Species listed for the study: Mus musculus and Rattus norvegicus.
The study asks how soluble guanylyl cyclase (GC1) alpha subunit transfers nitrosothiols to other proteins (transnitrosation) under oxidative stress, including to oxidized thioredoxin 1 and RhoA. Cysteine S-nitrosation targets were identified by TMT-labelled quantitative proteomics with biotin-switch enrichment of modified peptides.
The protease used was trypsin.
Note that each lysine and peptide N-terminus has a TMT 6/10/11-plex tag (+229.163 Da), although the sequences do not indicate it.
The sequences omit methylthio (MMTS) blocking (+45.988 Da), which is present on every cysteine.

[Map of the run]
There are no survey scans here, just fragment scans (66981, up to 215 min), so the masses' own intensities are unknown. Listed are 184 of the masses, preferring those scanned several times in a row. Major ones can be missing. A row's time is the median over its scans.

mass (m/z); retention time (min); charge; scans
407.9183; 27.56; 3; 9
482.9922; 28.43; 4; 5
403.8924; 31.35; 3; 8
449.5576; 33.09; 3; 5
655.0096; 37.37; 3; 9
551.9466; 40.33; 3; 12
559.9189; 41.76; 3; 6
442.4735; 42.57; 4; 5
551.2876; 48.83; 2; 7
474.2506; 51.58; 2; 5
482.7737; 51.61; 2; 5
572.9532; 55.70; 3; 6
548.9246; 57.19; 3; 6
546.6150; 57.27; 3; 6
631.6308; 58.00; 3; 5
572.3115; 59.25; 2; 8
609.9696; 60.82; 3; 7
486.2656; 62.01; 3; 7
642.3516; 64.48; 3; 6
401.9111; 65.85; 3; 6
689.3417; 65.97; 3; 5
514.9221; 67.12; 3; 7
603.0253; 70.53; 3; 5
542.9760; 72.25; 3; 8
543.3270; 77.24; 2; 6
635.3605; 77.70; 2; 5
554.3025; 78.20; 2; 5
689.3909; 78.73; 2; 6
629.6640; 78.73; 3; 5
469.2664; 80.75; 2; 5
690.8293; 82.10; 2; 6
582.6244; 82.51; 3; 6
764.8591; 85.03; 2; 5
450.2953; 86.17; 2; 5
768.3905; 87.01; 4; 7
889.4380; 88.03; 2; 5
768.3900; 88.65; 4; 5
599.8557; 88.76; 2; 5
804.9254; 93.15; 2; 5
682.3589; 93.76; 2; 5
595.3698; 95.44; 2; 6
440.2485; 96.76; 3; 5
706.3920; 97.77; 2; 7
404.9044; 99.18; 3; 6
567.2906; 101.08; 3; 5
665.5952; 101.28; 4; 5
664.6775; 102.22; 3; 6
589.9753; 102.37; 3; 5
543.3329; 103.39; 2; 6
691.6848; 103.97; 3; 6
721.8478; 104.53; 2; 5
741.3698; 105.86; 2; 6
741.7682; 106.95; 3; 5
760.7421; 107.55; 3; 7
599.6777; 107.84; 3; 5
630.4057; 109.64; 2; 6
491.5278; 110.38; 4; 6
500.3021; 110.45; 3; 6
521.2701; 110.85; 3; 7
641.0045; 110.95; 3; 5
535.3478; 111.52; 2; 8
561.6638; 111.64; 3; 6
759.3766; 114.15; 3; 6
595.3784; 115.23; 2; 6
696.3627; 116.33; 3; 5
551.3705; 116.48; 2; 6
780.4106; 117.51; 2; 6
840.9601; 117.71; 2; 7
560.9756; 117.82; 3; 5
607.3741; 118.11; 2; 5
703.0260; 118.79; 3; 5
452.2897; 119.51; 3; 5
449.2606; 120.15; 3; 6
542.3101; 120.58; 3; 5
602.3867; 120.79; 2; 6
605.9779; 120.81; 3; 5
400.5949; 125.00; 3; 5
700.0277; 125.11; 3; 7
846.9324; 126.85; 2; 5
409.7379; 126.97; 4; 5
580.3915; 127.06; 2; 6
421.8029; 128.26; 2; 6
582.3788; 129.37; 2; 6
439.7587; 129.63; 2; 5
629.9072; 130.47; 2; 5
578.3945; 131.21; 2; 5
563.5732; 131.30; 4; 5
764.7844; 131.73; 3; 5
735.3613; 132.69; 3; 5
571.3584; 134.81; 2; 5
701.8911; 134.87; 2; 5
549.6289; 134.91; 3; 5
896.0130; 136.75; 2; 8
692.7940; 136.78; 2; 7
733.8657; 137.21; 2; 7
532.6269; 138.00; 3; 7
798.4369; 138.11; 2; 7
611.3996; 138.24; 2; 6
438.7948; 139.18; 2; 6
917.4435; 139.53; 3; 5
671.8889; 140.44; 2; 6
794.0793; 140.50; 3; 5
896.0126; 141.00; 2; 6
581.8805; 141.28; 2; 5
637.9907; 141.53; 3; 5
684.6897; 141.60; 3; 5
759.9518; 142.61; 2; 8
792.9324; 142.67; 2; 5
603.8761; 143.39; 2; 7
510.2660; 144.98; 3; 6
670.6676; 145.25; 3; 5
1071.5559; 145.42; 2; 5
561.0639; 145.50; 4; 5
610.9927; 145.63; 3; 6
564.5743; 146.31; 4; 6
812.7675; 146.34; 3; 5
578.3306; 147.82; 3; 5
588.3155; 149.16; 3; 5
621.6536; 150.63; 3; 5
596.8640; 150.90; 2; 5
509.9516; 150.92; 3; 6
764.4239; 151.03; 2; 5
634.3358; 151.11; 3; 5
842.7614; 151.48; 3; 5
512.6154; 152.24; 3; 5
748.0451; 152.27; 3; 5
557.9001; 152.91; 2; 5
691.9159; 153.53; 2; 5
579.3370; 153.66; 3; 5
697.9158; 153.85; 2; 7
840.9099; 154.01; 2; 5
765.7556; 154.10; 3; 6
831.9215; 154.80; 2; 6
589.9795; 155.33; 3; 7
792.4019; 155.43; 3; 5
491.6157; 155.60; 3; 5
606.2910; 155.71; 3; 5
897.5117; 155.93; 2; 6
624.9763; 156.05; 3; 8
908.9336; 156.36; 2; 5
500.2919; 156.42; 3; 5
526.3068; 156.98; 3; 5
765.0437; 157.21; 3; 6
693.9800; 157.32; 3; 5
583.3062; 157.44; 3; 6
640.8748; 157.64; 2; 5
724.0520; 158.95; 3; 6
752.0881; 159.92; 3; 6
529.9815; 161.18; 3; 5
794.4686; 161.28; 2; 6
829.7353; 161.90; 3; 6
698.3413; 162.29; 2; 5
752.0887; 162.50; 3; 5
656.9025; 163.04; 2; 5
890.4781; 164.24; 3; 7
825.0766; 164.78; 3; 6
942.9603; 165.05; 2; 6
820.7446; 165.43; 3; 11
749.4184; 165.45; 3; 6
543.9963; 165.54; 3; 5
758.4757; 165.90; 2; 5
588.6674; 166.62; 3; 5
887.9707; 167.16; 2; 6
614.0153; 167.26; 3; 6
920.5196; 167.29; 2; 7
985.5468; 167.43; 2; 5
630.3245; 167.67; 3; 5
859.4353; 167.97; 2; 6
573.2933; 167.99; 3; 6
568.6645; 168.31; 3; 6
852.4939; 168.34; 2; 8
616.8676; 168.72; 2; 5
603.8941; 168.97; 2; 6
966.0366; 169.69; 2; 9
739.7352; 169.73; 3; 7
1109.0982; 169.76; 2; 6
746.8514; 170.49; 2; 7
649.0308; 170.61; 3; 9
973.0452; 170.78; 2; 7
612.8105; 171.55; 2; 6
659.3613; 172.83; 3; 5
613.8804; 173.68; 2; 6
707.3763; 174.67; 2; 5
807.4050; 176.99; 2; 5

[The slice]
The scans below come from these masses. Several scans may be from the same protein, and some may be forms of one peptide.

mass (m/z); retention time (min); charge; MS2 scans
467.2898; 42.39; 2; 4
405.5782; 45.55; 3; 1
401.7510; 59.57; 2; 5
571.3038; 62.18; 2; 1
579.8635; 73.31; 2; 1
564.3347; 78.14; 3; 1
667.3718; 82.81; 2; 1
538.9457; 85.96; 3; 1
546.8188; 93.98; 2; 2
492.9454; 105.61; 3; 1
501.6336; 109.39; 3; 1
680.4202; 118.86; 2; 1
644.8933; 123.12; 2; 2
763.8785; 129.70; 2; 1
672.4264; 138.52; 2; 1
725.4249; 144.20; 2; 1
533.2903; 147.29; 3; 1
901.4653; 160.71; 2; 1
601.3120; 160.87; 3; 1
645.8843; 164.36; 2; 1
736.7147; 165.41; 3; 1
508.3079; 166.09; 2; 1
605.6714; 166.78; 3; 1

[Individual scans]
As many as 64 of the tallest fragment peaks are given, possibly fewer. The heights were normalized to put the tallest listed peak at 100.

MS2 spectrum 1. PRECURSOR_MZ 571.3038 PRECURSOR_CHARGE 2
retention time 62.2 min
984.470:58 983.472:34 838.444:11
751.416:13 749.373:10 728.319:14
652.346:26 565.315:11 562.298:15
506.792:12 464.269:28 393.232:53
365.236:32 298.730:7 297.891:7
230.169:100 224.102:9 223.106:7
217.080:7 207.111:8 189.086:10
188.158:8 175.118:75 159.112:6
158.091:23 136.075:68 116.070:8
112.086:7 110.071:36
Fragment assignments:
112.086	R-NH3 immonium
136.075	Y immonium
158.091	y_1-NH3
175.118	y_1
189.086	internal TS
217.080	internal SE
230.169	whole tag
365.236	a_1
393.232	b_1
464.269	b_2
562.298	precursor-H2O++
565.315	b_3
652.346	b_4
749.373	y_7
751.416	b_5
838.444	b_6
Proposed peptide: YATSVSER
P(correct): 0.99
Alternative assignments: none close

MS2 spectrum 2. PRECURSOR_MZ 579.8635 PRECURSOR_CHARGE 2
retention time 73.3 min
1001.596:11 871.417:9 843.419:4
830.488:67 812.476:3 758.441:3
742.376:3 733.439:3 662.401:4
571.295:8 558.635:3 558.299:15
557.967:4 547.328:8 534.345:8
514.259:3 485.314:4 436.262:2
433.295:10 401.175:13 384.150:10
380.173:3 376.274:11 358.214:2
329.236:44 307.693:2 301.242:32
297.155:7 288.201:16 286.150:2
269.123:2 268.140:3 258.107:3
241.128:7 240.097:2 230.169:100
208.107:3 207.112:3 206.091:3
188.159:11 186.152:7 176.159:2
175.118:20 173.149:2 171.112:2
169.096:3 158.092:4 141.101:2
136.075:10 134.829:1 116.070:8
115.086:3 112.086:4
Fragment assignments:
230.169	whole tag
297.155	internal PAQ
301.242	a_1
329.236	b_1
358.214	y_5-H2O++
376.274	y_1
433.295	y_2
534.345	y_3
662.401	y_4
733.439	y_5
812.476	y_6-H2O
830.488	y_6
Proposed peptide: VPAQTGK
P(correct): 0.99
Alternative assignments: none close

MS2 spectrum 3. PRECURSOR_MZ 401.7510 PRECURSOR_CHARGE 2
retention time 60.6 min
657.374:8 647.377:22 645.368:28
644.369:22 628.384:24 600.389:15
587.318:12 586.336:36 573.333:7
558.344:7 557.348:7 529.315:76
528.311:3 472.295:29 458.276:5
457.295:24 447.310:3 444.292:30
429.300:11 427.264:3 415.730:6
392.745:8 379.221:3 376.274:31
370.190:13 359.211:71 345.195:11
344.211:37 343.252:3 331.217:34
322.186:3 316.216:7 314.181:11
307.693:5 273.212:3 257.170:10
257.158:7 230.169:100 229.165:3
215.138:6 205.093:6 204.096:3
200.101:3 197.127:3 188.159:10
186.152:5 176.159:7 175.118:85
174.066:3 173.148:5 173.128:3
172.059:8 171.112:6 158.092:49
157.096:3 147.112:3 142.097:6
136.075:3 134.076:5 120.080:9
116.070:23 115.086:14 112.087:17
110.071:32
Fragment assignments: -
Proposed peptide: unassigned

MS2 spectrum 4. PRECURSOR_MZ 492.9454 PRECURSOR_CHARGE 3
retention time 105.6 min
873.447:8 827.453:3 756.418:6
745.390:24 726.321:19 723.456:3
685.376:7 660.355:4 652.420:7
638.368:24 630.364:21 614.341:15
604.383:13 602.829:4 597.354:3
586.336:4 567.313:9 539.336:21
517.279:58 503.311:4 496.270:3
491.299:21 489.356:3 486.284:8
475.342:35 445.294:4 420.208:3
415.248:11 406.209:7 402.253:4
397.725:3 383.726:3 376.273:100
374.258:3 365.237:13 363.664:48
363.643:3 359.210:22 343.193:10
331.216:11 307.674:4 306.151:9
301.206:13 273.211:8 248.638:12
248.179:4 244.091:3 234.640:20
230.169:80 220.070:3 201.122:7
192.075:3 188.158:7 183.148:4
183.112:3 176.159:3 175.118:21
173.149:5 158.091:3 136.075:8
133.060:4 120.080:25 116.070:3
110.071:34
Fragment assignments:
230.169	whole tag
273.211	a_1
301.206	b_1
374.258	a_2
376.273	y_1
402.253	b_2
475.342	y_2
517.279	b_3
604.383	y_3
630.364	b_4
745.390	b_5
873.447	b_6
Proposed peptide: ATDLDQEVK
P(correct): 0.99
Alternative assignments: none close

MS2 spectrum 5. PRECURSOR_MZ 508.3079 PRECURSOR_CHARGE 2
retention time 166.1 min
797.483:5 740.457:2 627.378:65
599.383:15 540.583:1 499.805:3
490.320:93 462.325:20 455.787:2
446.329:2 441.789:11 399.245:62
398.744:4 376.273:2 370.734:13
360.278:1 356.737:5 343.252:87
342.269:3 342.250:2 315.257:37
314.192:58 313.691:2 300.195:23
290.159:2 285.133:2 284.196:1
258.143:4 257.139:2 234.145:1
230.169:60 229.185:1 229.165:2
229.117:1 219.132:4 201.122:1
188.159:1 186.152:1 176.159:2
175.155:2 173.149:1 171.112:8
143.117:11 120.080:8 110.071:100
Fragment assignments:
110.071	H immonium
120.080	F immonium
143.117	internal LG-CO
171.112	internal LG
201.122	y_2-H2O
219.132	y_2
230.169	whole tag
257.139	internal FH-CO
258.143	y_3-H2O
284.196	internal LGL
285.133	internal FH
315.257	a_1
343.252	b_1
370.734	b_4++
399.245	b_5++
455.787	b_6++
462.325	a_2
490.320	b_2
599.383	a_3
627.378	b_3
740.457	b_4
797.483	b_5
Proposed peptide: LFHLGLS
P(correct): 0.99
Alternative assignments: none close

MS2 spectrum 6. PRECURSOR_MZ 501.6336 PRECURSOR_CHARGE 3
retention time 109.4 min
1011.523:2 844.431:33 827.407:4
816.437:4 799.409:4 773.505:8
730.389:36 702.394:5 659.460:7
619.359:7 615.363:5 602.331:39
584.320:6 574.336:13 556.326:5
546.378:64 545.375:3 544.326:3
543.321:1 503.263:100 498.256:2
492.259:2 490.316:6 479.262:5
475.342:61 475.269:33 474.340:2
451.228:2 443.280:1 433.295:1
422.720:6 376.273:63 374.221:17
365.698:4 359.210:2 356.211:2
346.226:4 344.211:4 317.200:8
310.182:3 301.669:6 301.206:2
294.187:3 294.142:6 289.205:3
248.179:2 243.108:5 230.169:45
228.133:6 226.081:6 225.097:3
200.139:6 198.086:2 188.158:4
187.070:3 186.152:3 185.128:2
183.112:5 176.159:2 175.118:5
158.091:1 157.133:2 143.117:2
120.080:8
Fragment assignments:
157.133	internal LA-CO
185.128	internal LA
187.070	internal GE
200.139	internal VQ-CO
228.133	internal VQ
230.169	whole tag
243.108	internal QN
289.205	a_1
317.200	b_1
346.226	a_2
356.211	b_2-H2O
374.221	b_2
376.273	y_1
475.269	a_3
475.342	y_2
503.263	b_3
546.378	y_3
574.336	a_4
584.320	b_4-H2O
602.331	b_4
659.460	y_4
702.394	a_5
730.389	b_5
773.505	y_5
816.437	a_6
827.407	b_6-NH3
844.431	b_6
1011.523	b_8-NH3
Proposed peptide: SGEVQNLAVK
P(correct): 0.99
Alternative assignments: none close

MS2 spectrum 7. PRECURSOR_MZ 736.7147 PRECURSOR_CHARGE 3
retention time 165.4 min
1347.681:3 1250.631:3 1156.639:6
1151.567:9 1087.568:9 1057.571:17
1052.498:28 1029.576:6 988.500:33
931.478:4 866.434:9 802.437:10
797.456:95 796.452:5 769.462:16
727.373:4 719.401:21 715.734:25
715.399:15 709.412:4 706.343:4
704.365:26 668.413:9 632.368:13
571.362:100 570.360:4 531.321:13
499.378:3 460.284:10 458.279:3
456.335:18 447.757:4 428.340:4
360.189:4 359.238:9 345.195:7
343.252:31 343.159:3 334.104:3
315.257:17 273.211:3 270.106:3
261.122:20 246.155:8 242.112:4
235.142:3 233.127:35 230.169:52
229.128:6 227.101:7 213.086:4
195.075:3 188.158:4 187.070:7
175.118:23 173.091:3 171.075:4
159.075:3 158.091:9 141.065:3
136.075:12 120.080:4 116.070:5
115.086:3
Fragment assignments:
136.075	Y immonium
158.091	y_1-NH3
159.075	internal GE-CO
173.091	internal TA
175.118	y_1
187.070	internal GE
213.086	internal DP
227.101	internal PE
229.128	y_2-NH3
230.169	whole tag
233.127	internal PY-CO
246.155	y_2
261.122	internal PY
315.257	a_1
334.104	internal GEM(ox)
343.252	b_1
359.238	y_3
360.189	internal PYV
428.340	a_2
456.335	b_2
460.284	y_4
531.321	y_5
571.362	b_3
632.368	y_6
668.413	b_4
706.343	y_13++
719.401	y_7
769.462	a_5
797.456	b_5
802.437	y_8-CH4SO
866.434	y_8
931.478	y_9-CH4SO
988.500	y_10-CH4SO
1029.576	a_7
1052.498	y_10
1057.571	b_7
1087.568	y_11-CH4SO
1151.567	y_11
1156.639	b_8
1250.631	y_12-CH4SO
1347.681	y_13-CH4SO
Proposed peptide: LLDPEPYVGEM(ox)STATLAR
P(correct): 0.99
Alternative assignments: none close

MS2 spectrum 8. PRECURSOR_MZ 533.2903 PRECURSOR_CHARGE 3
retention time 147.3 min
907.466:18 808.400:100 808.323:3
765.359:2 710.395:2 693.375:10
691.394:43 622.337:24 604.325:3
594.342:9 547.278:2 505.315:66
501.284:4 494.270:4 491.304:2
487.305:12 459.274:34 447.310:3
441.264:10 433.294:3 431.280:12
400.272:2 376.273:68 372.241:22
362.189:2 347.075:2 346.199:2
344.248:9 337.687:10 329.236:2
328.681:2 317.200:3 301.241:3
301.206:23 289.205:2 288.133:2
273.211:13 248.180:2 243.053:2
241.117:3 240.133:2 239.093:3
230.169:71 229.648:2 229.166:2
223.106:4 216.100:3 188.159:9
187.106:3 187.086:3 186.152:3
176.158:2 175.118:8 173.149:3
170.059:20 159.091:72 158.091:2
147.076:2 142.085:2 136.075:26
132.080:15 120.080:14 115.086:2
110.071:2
Fragment assignments:
136.075	Y immonium
159.091	W immonium
230.169	whole tag
273.211	a_1
301.206	b_1
337.687	y_3-NH3++
344.248	a_2
346.199	y_3++
372.241	b_2
376.273	y_1
431.280	a_3
441.264	b_3-H2O
459.274	b_3
487.305	y_2-H2O
505.315	y_2
594.342	a_4
604.325	b_4-H2O
622.337	b_4
691.394	y_3
693.375	b_5
808.400	b_6
907.466	b_7
Proposed peptide: AASYADVWEK
P(correct): 0.99
Alternative assignments: none close

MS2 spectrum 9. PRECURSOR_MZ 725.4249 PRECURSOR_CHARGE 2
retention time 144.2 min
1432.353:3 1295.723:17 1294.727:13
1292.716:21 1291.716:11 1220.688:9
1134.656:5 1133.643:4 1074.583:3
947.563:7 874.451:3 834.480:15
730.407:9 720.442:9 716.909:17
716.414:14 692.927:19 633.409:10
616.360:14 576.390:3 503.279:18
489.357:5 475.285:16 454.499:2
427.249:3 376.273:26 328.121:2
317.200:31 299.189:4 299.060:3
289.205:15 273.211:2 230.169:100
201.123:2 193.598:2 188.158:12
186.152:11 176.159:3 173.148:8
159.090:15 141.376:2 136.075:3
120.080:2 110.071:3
Fragment assignments:
159.090	W immonium
201.123	internal SL
230.169	whole tag
289.205	a_1
317.200	b_1
376.273	y_1
475.285	a_2
489.357	y_2
503.279	b_2
576.390	y_3
616.360	b_3
633.409	y_4
716.414	precursor-H2O++
716.909	precursor-NH3++
720.442	y_5
730.407	b_4
834.480	y_6
874.451	b_6
947.563	y_7
1074.583	b_8
1133.643	y_8
1134.656	y_8 isotope
Proposed peptide: SWLNSGSLK
P(correct): 0.99
Alternative assignments: none close

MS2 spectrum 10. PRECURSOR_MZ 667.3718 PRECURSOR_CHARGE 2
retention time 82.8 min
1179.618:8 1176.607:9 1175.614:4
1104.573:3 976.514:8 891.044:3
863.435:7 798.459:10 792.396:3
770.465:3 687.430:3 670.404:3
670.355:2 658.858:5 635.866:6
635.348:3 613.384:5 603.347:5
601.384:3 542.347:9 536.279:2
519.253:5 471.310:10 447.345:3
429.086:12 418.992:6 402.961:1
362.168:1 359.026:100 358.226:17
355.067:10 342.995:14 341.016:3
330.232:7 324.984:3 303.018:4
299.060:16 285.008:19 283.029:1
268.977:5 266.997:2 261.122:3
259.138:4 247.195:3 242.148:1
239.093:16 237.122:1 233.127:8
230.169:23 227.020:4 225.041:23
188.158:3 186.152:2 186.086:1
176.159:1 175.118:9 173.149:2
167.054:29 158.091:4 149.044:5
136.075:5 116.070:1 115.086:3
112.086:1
Fragment assignments:
112.086	R-NH3 immonium
136.075	Y immonium
158.091	y_1-NH3
175.118	y_1
230.169	whole tag
259.138	y_2-NH3
330.232	a_1
358.226	b_1
362.168	internal PYT
471.310	b_2
519.253	y_4-NH3
536.279	y_4
542.347	b_3
613.384	b_4
658.858	precursor-NH3++
670.404	b_5
770.465	a_6
792.396	y_7
798.459	b_6
863.435	y_8
976.514	y_9
Proposed peptide: QLAAGQPYTR
P(correct): 0.99
Alternative assignments: none close

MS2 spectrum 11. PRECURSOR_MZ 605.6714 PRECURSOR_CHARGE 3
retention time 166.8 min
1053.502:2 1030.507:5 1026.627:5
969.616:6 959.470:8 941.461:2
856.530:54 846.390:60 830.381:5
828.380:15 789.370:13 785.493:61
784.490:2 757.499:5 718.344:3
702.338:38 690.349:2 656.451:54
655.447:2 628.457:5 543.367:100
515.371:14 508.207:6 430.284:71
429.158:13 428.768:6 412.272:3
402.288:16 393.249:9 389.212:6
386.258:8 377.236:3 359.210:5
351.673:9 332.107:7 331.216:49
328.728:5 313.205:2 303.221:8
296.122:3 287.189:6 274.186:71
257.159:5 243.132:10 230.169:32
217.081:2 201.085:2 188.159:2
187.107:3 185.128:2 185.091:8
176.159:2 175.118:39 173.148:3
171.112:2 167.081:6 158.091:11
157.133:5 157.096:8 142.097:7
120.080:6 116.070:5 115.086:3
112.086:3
Fragment assignments:
112.086	R-NH3 immonium
157.096	internal SP-CO
157.133	internal AL-CO
158.091	y_1-NH3
167.081	internal SP-H2O
171.112	internal LG
175.118	y_1
185.091	internal SP
185.128	internal AL
201.085	internal EA
217.081	internal SE
230.169	whole tag
243.132	internal LE
257.159	y_2-NH3
274.186	y_2
303.221	a_1
331.216	b_1
332.107	internal SED
351.673	y_6++
389.212	y_3
402.288	a_2
412.272	b_2-H2O
429.158	internal PSED
430.284	b_2
515.371	a_3
543.367	b_3
628.457	a_4
656.451	b_4
702.338	y_6
757.499	a_5
785.493	b_5
789.370	y_7
828.380	y_8-H2O
846.390	y_8
856.530	b_6
941.461	y_9-H2O
959.470	y_9
969.616	b_7
1026.627	b_8
1030.507	y_10
Proposed peptide: TVLLEALGSPSEDVR
P(correct): 0.99
Alternative assignments: none close

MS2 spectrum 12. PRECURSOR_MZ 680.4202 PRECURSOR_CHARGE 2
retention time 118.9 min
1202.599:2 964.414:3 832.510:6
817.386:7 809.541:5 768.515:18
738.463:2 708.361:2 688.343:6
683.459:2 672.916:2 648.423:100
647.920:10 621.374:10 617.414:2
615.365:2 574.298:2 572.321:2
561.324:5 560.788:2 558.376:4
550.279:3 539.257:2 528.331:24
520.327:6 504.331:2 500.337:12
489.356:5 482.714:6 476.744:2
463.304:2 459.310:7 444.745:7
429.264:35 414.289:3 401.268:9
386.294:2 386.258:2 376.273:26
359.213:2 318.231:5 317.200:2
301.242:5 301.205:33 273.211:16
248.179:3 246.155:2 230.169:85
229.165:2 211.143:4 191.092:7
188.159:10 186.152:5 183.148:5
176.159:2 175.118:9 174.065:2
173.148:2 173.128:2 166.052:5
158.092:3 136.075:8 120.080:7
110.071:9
Fragment assignments:
230.169	whole tag
273.211	a_1
301.205	b_1
376.273	y_1
401.268	a_2
429.264	b_2
459.310	y_2-CH4SO
500.337	a_3
528.331	b_3
558.376	y_3-CH4SO
648.423	precursor-CH4SO++
738.463	b_5
768.515	y_5-CH4SO
832.510	y_5
Proposed peptide: AQVPLVM(ox)K
P(correct): 0.95
Alternative assignments: none close

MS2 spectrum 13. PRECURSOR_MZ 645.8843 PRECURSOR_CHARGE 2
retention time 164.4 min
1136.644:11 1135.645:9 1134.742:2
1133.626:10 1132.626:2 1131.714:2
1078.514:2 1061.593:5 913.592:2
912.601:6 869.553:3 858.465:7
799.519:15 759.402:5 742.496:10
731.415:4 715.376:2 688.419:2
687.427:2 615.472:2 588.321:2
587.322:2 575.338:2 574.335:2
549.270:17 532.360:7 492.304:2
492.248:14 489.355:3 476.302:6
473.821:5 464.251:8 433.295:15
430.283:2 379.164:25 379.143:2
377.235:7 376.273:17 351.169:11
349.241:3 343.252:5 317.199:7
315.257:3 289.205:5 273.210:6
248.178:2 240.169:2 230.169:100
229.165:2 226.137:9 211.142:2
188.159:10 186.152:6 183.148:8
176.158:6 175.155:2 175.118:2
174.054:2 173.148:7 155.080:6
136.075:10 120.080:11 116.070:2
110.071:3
Fragment assignments:
230.169	whole tag
351.169	a_1
376.273	y_1
379.164	b_1
433.295	y_2
464.251	a_2
492.248	b_2
532.360	y_3
549.270	b_3
742.496	y_5
759.402	b_5
799.519	y_6
858.465	b_6
912.601	y_7
Proposed peptide: CLGPLVGK
P(correct): 0.99
Alternative assignments: none close

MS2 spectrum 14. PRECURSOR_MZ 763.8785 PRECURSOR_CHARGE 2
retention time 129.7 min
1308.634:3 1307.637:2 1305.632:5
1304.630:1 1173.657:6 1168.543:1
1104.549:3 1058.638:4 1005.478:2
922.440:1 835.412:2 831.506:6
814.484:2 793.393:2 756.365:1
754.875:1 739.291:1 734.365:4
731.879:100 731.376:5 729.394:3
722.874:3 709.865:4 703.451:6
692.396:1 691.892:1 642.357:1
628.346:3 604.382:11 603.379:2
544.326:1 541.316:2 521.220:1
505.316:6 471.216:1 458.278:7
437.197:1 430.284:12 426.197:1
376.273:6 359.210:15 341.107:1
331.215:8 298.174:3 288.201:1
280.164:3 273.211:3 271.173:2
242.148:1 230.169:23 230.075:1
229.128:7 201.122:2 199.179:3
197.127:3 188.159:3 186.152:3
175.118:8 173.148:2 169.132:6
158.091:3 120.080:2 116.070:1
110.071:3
Fragment assignments:
158.091	y_1-NH3
175.118	y_1
230.169	whole tag
271.173	y_2-NH3
280.164	internal TPV-H2O
288.201	y_2
298.174	internal TPV
331.215	a_1
359.210	b_1
430.284	a_2
437.197	y_3
458.278	b_2
521.220	y_4-NH3
541.316	b_3-CH4SO
628.346	b_4-CH4SO
729.394	b_5-CH4SO
731.879	precursor-CH4SO++
734.365	y_6
754.875	precursor-H2O++
793.393	b_5
835.412	y_7
922.440	y_8
1005.478	y_9-CH4SO
1104.549	y_10-CH4SO
1168.543	y_10
Proposed peptide: EVM(ox)STPVTCLR
P(correct): 0.99
Alternative assignments: none close

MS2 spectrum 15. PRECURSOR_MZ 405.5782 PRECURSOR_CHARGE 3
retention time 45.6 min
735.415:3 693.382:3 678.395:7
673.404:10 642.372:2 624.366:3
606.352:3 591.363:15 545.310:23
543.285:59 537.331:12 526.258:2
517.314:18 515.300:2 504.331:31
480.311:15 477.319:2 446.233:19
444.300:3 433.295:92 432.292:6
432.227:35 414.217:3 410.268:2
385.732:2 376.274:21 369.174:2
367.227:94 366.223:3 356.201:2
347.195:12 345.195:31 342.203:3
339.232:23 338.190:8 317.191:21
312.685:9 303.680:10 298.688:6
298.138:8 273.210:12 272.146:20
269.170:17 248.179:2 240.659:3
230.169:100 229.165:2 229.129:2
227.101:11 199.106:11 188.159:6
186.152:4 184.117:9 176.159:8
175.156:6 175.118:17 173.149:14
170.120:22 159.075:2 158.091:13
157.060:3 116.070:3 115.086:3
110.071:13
Fragment assignments:
110.071	H immonium
159.075	internal SA
184.117	b_1++
230.169	whole tag
240.659	b_2++
269.170	b_3++
303.680	b_4-H2O++
312.685	b_4++
339.232	a_1
347.195	b_5-H2O++
356.201	b_5++
367.227	b_1
376.274	y_1
433.295	y_2
480.311	b_2
504.331	y_3
537.331	b_3
591.363	y_4
606.352	b_4-H2O
624.366	b_4
678.395	y_5
693.382	b_5-H2O
735.415	y_6
Proposed peptide: HLGSSAGK
P(correct): 0.99
Alternative assignments: none close

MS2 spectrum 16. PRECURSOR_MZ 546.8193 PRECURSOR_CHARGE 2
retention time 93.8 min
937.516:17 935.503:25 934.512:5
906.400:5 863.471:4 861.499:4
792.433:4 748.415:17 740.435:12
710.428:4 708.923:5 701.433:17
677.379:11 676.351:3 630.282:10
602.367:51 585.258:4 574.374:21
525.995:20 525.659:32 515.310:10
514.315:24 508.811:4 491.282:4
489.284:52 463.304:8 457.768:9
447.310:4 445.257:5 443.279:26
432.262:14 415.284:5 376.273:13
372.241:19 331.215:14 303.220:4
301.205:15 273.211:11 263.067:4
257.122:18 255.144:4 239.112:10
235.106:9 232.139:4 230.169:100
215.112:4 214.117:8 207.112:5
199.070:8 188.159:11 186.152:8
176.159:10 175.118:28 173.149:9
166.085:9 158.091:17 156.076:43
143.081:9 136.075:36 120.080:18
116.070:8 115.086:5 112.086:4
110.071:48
Fragment assignments:
112.086	R-NH3 immonium
136.075	Y immonium
158.091	y_1-NH3
175.118	y_1
214.117	internal AAA
215.112	y_2-NH3
230.169	whole tag
232.139	y_2
273.211	a_1
301.205	b_1
372.241	b_2
415.284	a_3
443.279	b_3
514.315	b_4
677.379	b_5
748.415	b_6
792.433	y_8
861.499	b_7
Proposed peptide: AAAAYALGR
P(correct): 0.99
Alternative assignments: none close

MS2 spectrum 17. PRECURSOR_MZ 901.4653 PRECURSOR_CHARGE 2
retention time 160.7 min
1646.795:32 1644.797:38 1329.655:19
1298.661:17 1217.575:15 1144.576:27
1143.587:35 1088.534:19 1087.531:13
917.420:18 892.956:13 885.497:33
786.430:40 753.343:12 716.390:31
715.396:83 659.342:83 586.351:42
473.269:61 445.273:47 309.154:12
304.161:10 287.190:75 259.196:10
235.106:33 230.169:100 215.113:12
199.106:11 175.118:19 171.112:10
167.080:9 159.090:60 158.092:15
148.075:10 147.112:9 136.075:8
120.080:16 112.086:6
Fragment assignments:
112.086	R-NH3 immonium
158.092	y_1-NH3
159.090	W immonium
171.112	internal AV
175.118	y_1
199.106	internal PT
215.113	y_2-NH3
230.169	whole tag
259.196	a_1
287.190	b_1
445.273	a_2
473.269	b_2
586.351	b_3
659.342	y_6
715.396	b_4
786.430	b_5
885.497	b_6
892.956	precursor-NH3++
917.420	y_8
1087.531	y_10
1143.587	b_8
1329.655	y_12
Proposed peptide: GWLEAVEEPTQTGR
P(correct): 0.99
Alternative assignments: none close

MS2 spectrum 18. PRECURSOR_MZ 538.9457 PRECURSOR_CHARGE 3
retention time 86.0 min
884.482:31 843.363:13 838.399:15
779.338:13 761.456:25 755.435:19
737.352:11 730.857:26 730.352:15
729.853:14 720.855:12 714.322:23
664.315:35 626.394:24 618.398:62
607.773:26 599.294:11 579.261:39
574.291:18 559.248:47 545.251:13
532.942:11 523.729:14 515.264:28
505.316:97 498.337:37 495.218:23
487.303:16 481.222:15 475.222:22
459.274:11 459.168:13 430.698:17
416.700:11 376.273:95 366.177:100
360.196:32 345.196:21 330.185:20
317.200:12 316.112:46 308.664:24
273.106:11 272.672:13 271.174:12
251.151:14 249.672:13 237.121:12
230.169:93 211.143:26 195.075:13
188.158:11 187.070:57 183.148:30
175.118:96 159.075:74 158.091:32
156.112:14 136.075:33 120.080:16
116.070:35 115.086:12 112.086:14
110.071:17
Fragment assignments:
112.086	R-NH3 immonium
158.091	y_1-NH3
175.118	y_1
230.169	whole tag
249.672	y_4++
251.151	b_2++
271.174	y_2-NH3
308.664	b_3++
316.112	internal EEG
317.200	a_1
345.196	b_1
366.177	b_4++
430.698	b_5++
495.218	b_6++
498.337	y_4
523.729	b_7++
532.942	precursor-H2O+++
559.248	b_8++
599.294	b_3-NH3
607.773	b_9++
626.394	y_6
664.315	b_10++
714.322	b_4-NH3
720.855	b_11++
755.435	y_7
843.363	b_5-NH3
884.482	y_8
Proposed peptide: DRDDEEGAPLLR
P(correct): 0.99
Alternative assignments: none close

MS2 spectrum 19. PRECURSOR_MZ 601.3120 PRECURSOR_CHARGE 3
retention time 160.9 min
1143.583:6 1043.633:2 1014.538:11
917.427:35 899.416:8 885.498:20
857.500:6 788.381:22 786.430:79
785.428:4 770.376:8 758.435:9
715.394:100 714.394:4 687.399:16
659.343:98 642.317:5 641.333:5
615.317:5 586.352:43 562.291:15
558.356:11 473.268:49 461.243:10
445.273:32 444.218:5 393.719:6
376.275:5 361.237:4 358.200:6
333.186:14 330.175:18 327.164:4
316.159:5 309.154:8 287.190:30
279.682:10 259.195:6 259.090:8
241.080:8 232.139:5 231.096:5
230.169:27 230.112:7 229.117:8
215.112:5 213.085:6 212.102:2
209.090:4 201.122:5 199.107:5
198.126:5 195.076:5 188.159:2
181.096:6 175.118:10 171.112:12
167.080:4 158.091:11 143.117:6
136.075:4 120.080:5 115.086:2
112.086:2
The same neutral mass as scan 17, at another charge and at about the same time. Shared peaks include that scan's b_3, b_4, b_5, b_6, b_8, y_1, y_6 and y_8.
Fragment assignments:
112.086	R-NH3 immonium
143.117	internal AV-CO
158.091	y_1-NH3
171.112	internal AV
175.118	y_1
181.096	internal PT-H2O
199.107	internal PT
201.122	internal VE-CO
212.102	internal TQ-H2O
215.112	y_2-NH3
229.117	internal VE
230.112	internal TQ
230.169	whole tag
231.096	internal EE-CO
232.139	y_2
241.080	internal EE-H2O
259.090	internal EE
259.195	a_1
287.190	b_1
309.154	internal PTQ-H2O
316.159	y_3-NH3
327.164	internal PTQ
330.175	y_6++
333.186	y_3
444.218	y_4-NH3
445.273	a_2
461.243	y_4
473.268	b_2
558.356	a_3
562.291	y_5
586.352	b_3
641.333	y_6-H2O
642.317	y_6-NH3
659.343	y_6
687.399	a_4
715.394	b_4
758.435	a_5
770.376	y_7-H2O
786.430	b_5
788.381	y_7
857.500	a_6
885.498	b_6
899.416	y_8-H2O
917.427	y_8
1014.538	b_7
1143.583	b_8
Proposed peptide: GWLEAVEEPTQTGR
P(correct): 0.99
Alternative assignments: none close

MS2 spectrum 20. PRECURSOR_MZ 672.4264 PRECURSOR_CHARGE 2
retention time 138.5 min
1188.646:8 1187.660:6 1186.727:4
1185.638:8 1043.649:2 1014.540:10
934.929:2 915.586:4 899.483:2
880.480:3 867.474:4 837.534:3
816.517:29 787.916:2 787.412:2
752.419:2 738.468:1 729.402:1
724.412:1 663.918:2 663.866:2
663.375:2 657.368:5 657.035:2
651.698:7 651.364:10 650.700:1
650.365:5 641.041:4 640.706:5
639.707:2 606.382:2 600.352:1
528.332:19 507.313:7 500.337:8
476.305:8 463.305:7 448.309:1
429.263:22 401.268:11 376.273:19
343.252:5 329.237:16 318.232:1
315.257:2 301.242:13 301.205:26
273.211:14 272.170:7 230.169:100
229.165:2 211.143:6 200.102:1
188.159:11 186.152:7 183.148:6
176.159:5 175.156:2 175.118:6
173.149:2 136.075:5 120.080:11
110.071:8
Against scan 12, the neutral mass is about 15.99 Da lighter. Shared peaks include that scan's b_1, b_2, b_3, b_5 and y_1. Shifted by that mass: scan 12's y_5 to 816.517.
Fragment assignments:
230.169	whole tag
273.211	a_1
301.205	b_1
376.273	y_1
401.268	a_2
429.263	b_2
500.337	a_3
507.313	y_2
528.332	b_3
606.382	y_3
663.918	precursor-NH3++
738.468	b_5
816.517	y_5
837.534	b_6
915.586	y_6
1043.649	y_7
Proposed peptide: AQVPLVMK
P(correct): 0.99
Alternative assignments: none close

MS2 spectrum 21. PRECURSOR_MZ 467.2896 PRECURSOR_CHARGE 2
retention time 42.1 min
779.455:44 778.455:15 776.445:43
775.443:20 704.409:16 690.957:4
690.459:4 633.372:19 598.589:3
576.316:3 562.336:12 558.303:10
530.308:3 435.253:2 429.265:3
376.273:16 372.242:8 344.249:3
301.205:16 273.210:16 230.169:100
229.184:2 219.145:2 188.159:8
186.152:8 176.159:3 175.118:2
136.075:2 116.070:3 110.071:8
Fragment assignments: -
Proposed peptide: no peptide assigned

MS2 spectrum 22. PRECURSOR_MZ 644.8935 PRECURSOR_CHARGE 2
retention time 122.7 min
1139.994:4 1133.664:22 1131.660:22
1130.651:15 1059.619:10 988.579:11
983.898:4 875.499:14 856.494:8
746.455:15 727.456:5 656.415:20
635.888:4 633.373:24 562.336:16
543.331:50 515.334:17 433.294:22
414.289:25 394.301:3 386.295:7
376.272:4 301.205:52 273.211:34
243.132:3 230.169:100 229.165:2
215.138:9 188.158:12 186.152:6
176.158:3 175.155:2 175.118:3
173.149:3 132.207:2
Fragment assignments:
215.138	internal LE-CO
230.169	whole tag
243.132	internal LE
273.211	a_1
301.205	b_1
376.272	y_1
386.295	a_2
414.289	b_2
433.294	y_2
515.334	a_3
543.331	b_3
562.336	y_3
633.373	y_4
635.888	precursor-H2O++
656.415	b_4
727.456	b_5
746.455	y_5
856.494	b_6
875.499	y_6
988.579	y_7
Proposed peptide: ALEIAEGK
P(correct): 0.99
Alternative assignments: none close

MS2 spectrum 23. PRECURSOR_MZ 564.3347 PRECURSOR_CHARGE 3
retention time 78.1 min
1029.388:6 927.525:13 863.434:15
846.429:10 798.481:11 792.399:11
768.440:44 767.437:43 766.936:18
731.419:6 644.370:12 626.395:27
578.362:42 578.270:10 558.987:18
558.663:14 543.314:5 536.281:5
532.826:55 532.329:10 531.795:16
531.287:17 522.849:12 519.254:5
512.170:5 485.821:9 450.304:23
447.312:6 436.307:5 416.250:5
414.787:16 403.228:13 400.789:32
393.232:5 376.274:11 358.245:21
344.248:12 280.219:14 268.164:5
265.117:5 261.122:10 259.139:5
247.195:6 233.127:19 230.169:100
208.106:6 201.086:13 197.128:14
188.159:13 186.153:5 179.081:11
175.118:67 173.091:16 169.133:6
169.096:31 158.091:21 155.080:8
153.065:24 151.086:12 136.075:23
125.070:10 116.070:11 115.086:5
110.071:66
Relative to scan 10, this peptide measures about 357.25 Da heavier. Recurring here: that scan's y_1, y_4, y_7 and y_8.
Fragment assignments:
136.075	Y immonium
158.091	y_1-NH3
175.118	y_1
230.169	whole tag
259.139	y_2-NH3
358.245	b_2++
414.787	b_3++
450.304	b_4++
485.821	b_5++
519.254	y_4-NH3
536.281	y_4
558.663	precursor-NH3+++
578.362	b_7++
792.399	y_7
863.434	y_8
Proposed peptide: KQLAAGQPYTR
P(correct): 0.99
Alternative assignments: none close

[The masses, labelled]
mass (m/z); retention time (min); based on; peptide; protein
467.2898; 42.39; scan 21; not assigned; -
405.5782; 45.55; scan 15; HLGSSAGK; Glt8d1
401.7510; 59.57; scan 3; not assigned; -
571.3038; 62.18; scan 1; YATSVSER; Rab11fip1
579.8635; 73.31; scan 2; VPAQTGK; Rab11fip1
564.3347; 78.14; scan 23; KQLAAGQPYTR; Cand2
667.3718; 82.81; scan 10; QLAAGQPYTR; Cand2
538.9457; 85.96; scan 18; DRDDEEGAPLLR; Clcn7
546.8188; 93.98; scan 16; AAAAYALGR; Cand2
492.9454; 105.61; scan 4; ATDLDQEVK; Cand2
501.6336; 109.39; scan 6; SGEVQNLAVK; Cand2
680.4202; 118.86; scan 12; AQVPLVM(ox)K; Cand2
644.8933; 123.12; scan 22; ALEIAEGK; Agl
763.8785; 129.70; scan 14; EVM(ox)STPVTCLR; Clcn7
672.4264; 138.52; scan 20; AQVPLVMK; Cand2
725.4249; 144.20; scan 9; SWLNSGSLK; Glt8d1
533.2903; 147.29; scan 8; AASYADVWEK; Glt8d1
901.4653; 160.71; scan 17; GWLEAVEEPTQTGR; Cand2
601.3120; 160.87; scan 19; GWLEAVEEPTQTGR; Cand2
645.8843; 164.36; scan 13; CLGPLVGK; Cand2
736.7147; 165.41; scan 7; LLDPEPYVGEM(ox)STATLAR; Cand2
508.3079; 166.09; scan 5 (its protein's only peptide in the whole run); LFHLGLS; Sqor (rests on one peptide)
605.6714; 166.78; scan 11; TVLLEALGSPSEDVR; Cand2

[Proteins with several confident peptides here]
- Scans 1 and 2: 2 peptides of Rab11 family-interacting protein 1 (Rab11fip1, Q3B7T9, Rattus norvegicus). These scans cover residues 52-59 and 637-643 of its 648 residues.
- Scans 4, 6, 7, 10, 11, 12, 13, 16, 17, 19, 20 and 23: 10 peptides of Cullin-associated NEDD8-dissociated protein 2 (Cand2, Q9R0L4, Rattus norvegicus). These scans cover residues 99-116, 449-462, 469-476, 597-614, 617-625, 901-924 and 1014-1024 of its 1273 residues.
- Scans 8, 9 and 15: 3 peptides of Glycosyltransferase 8 domain-containing protein 1 (Glt8d1, Q6AYF6, Rattus norvegicus). These scans cover residues 111-119, 307-314 and 339-348 of its 371 residues.
- Scans 14 and 18: 2 peptides of H(+)/Cl(-) exchange transporter 7 (Clcn7, P51799, Rattus norvegicus). These scans cover residues 14-25 and 627-637 of its 803 residues.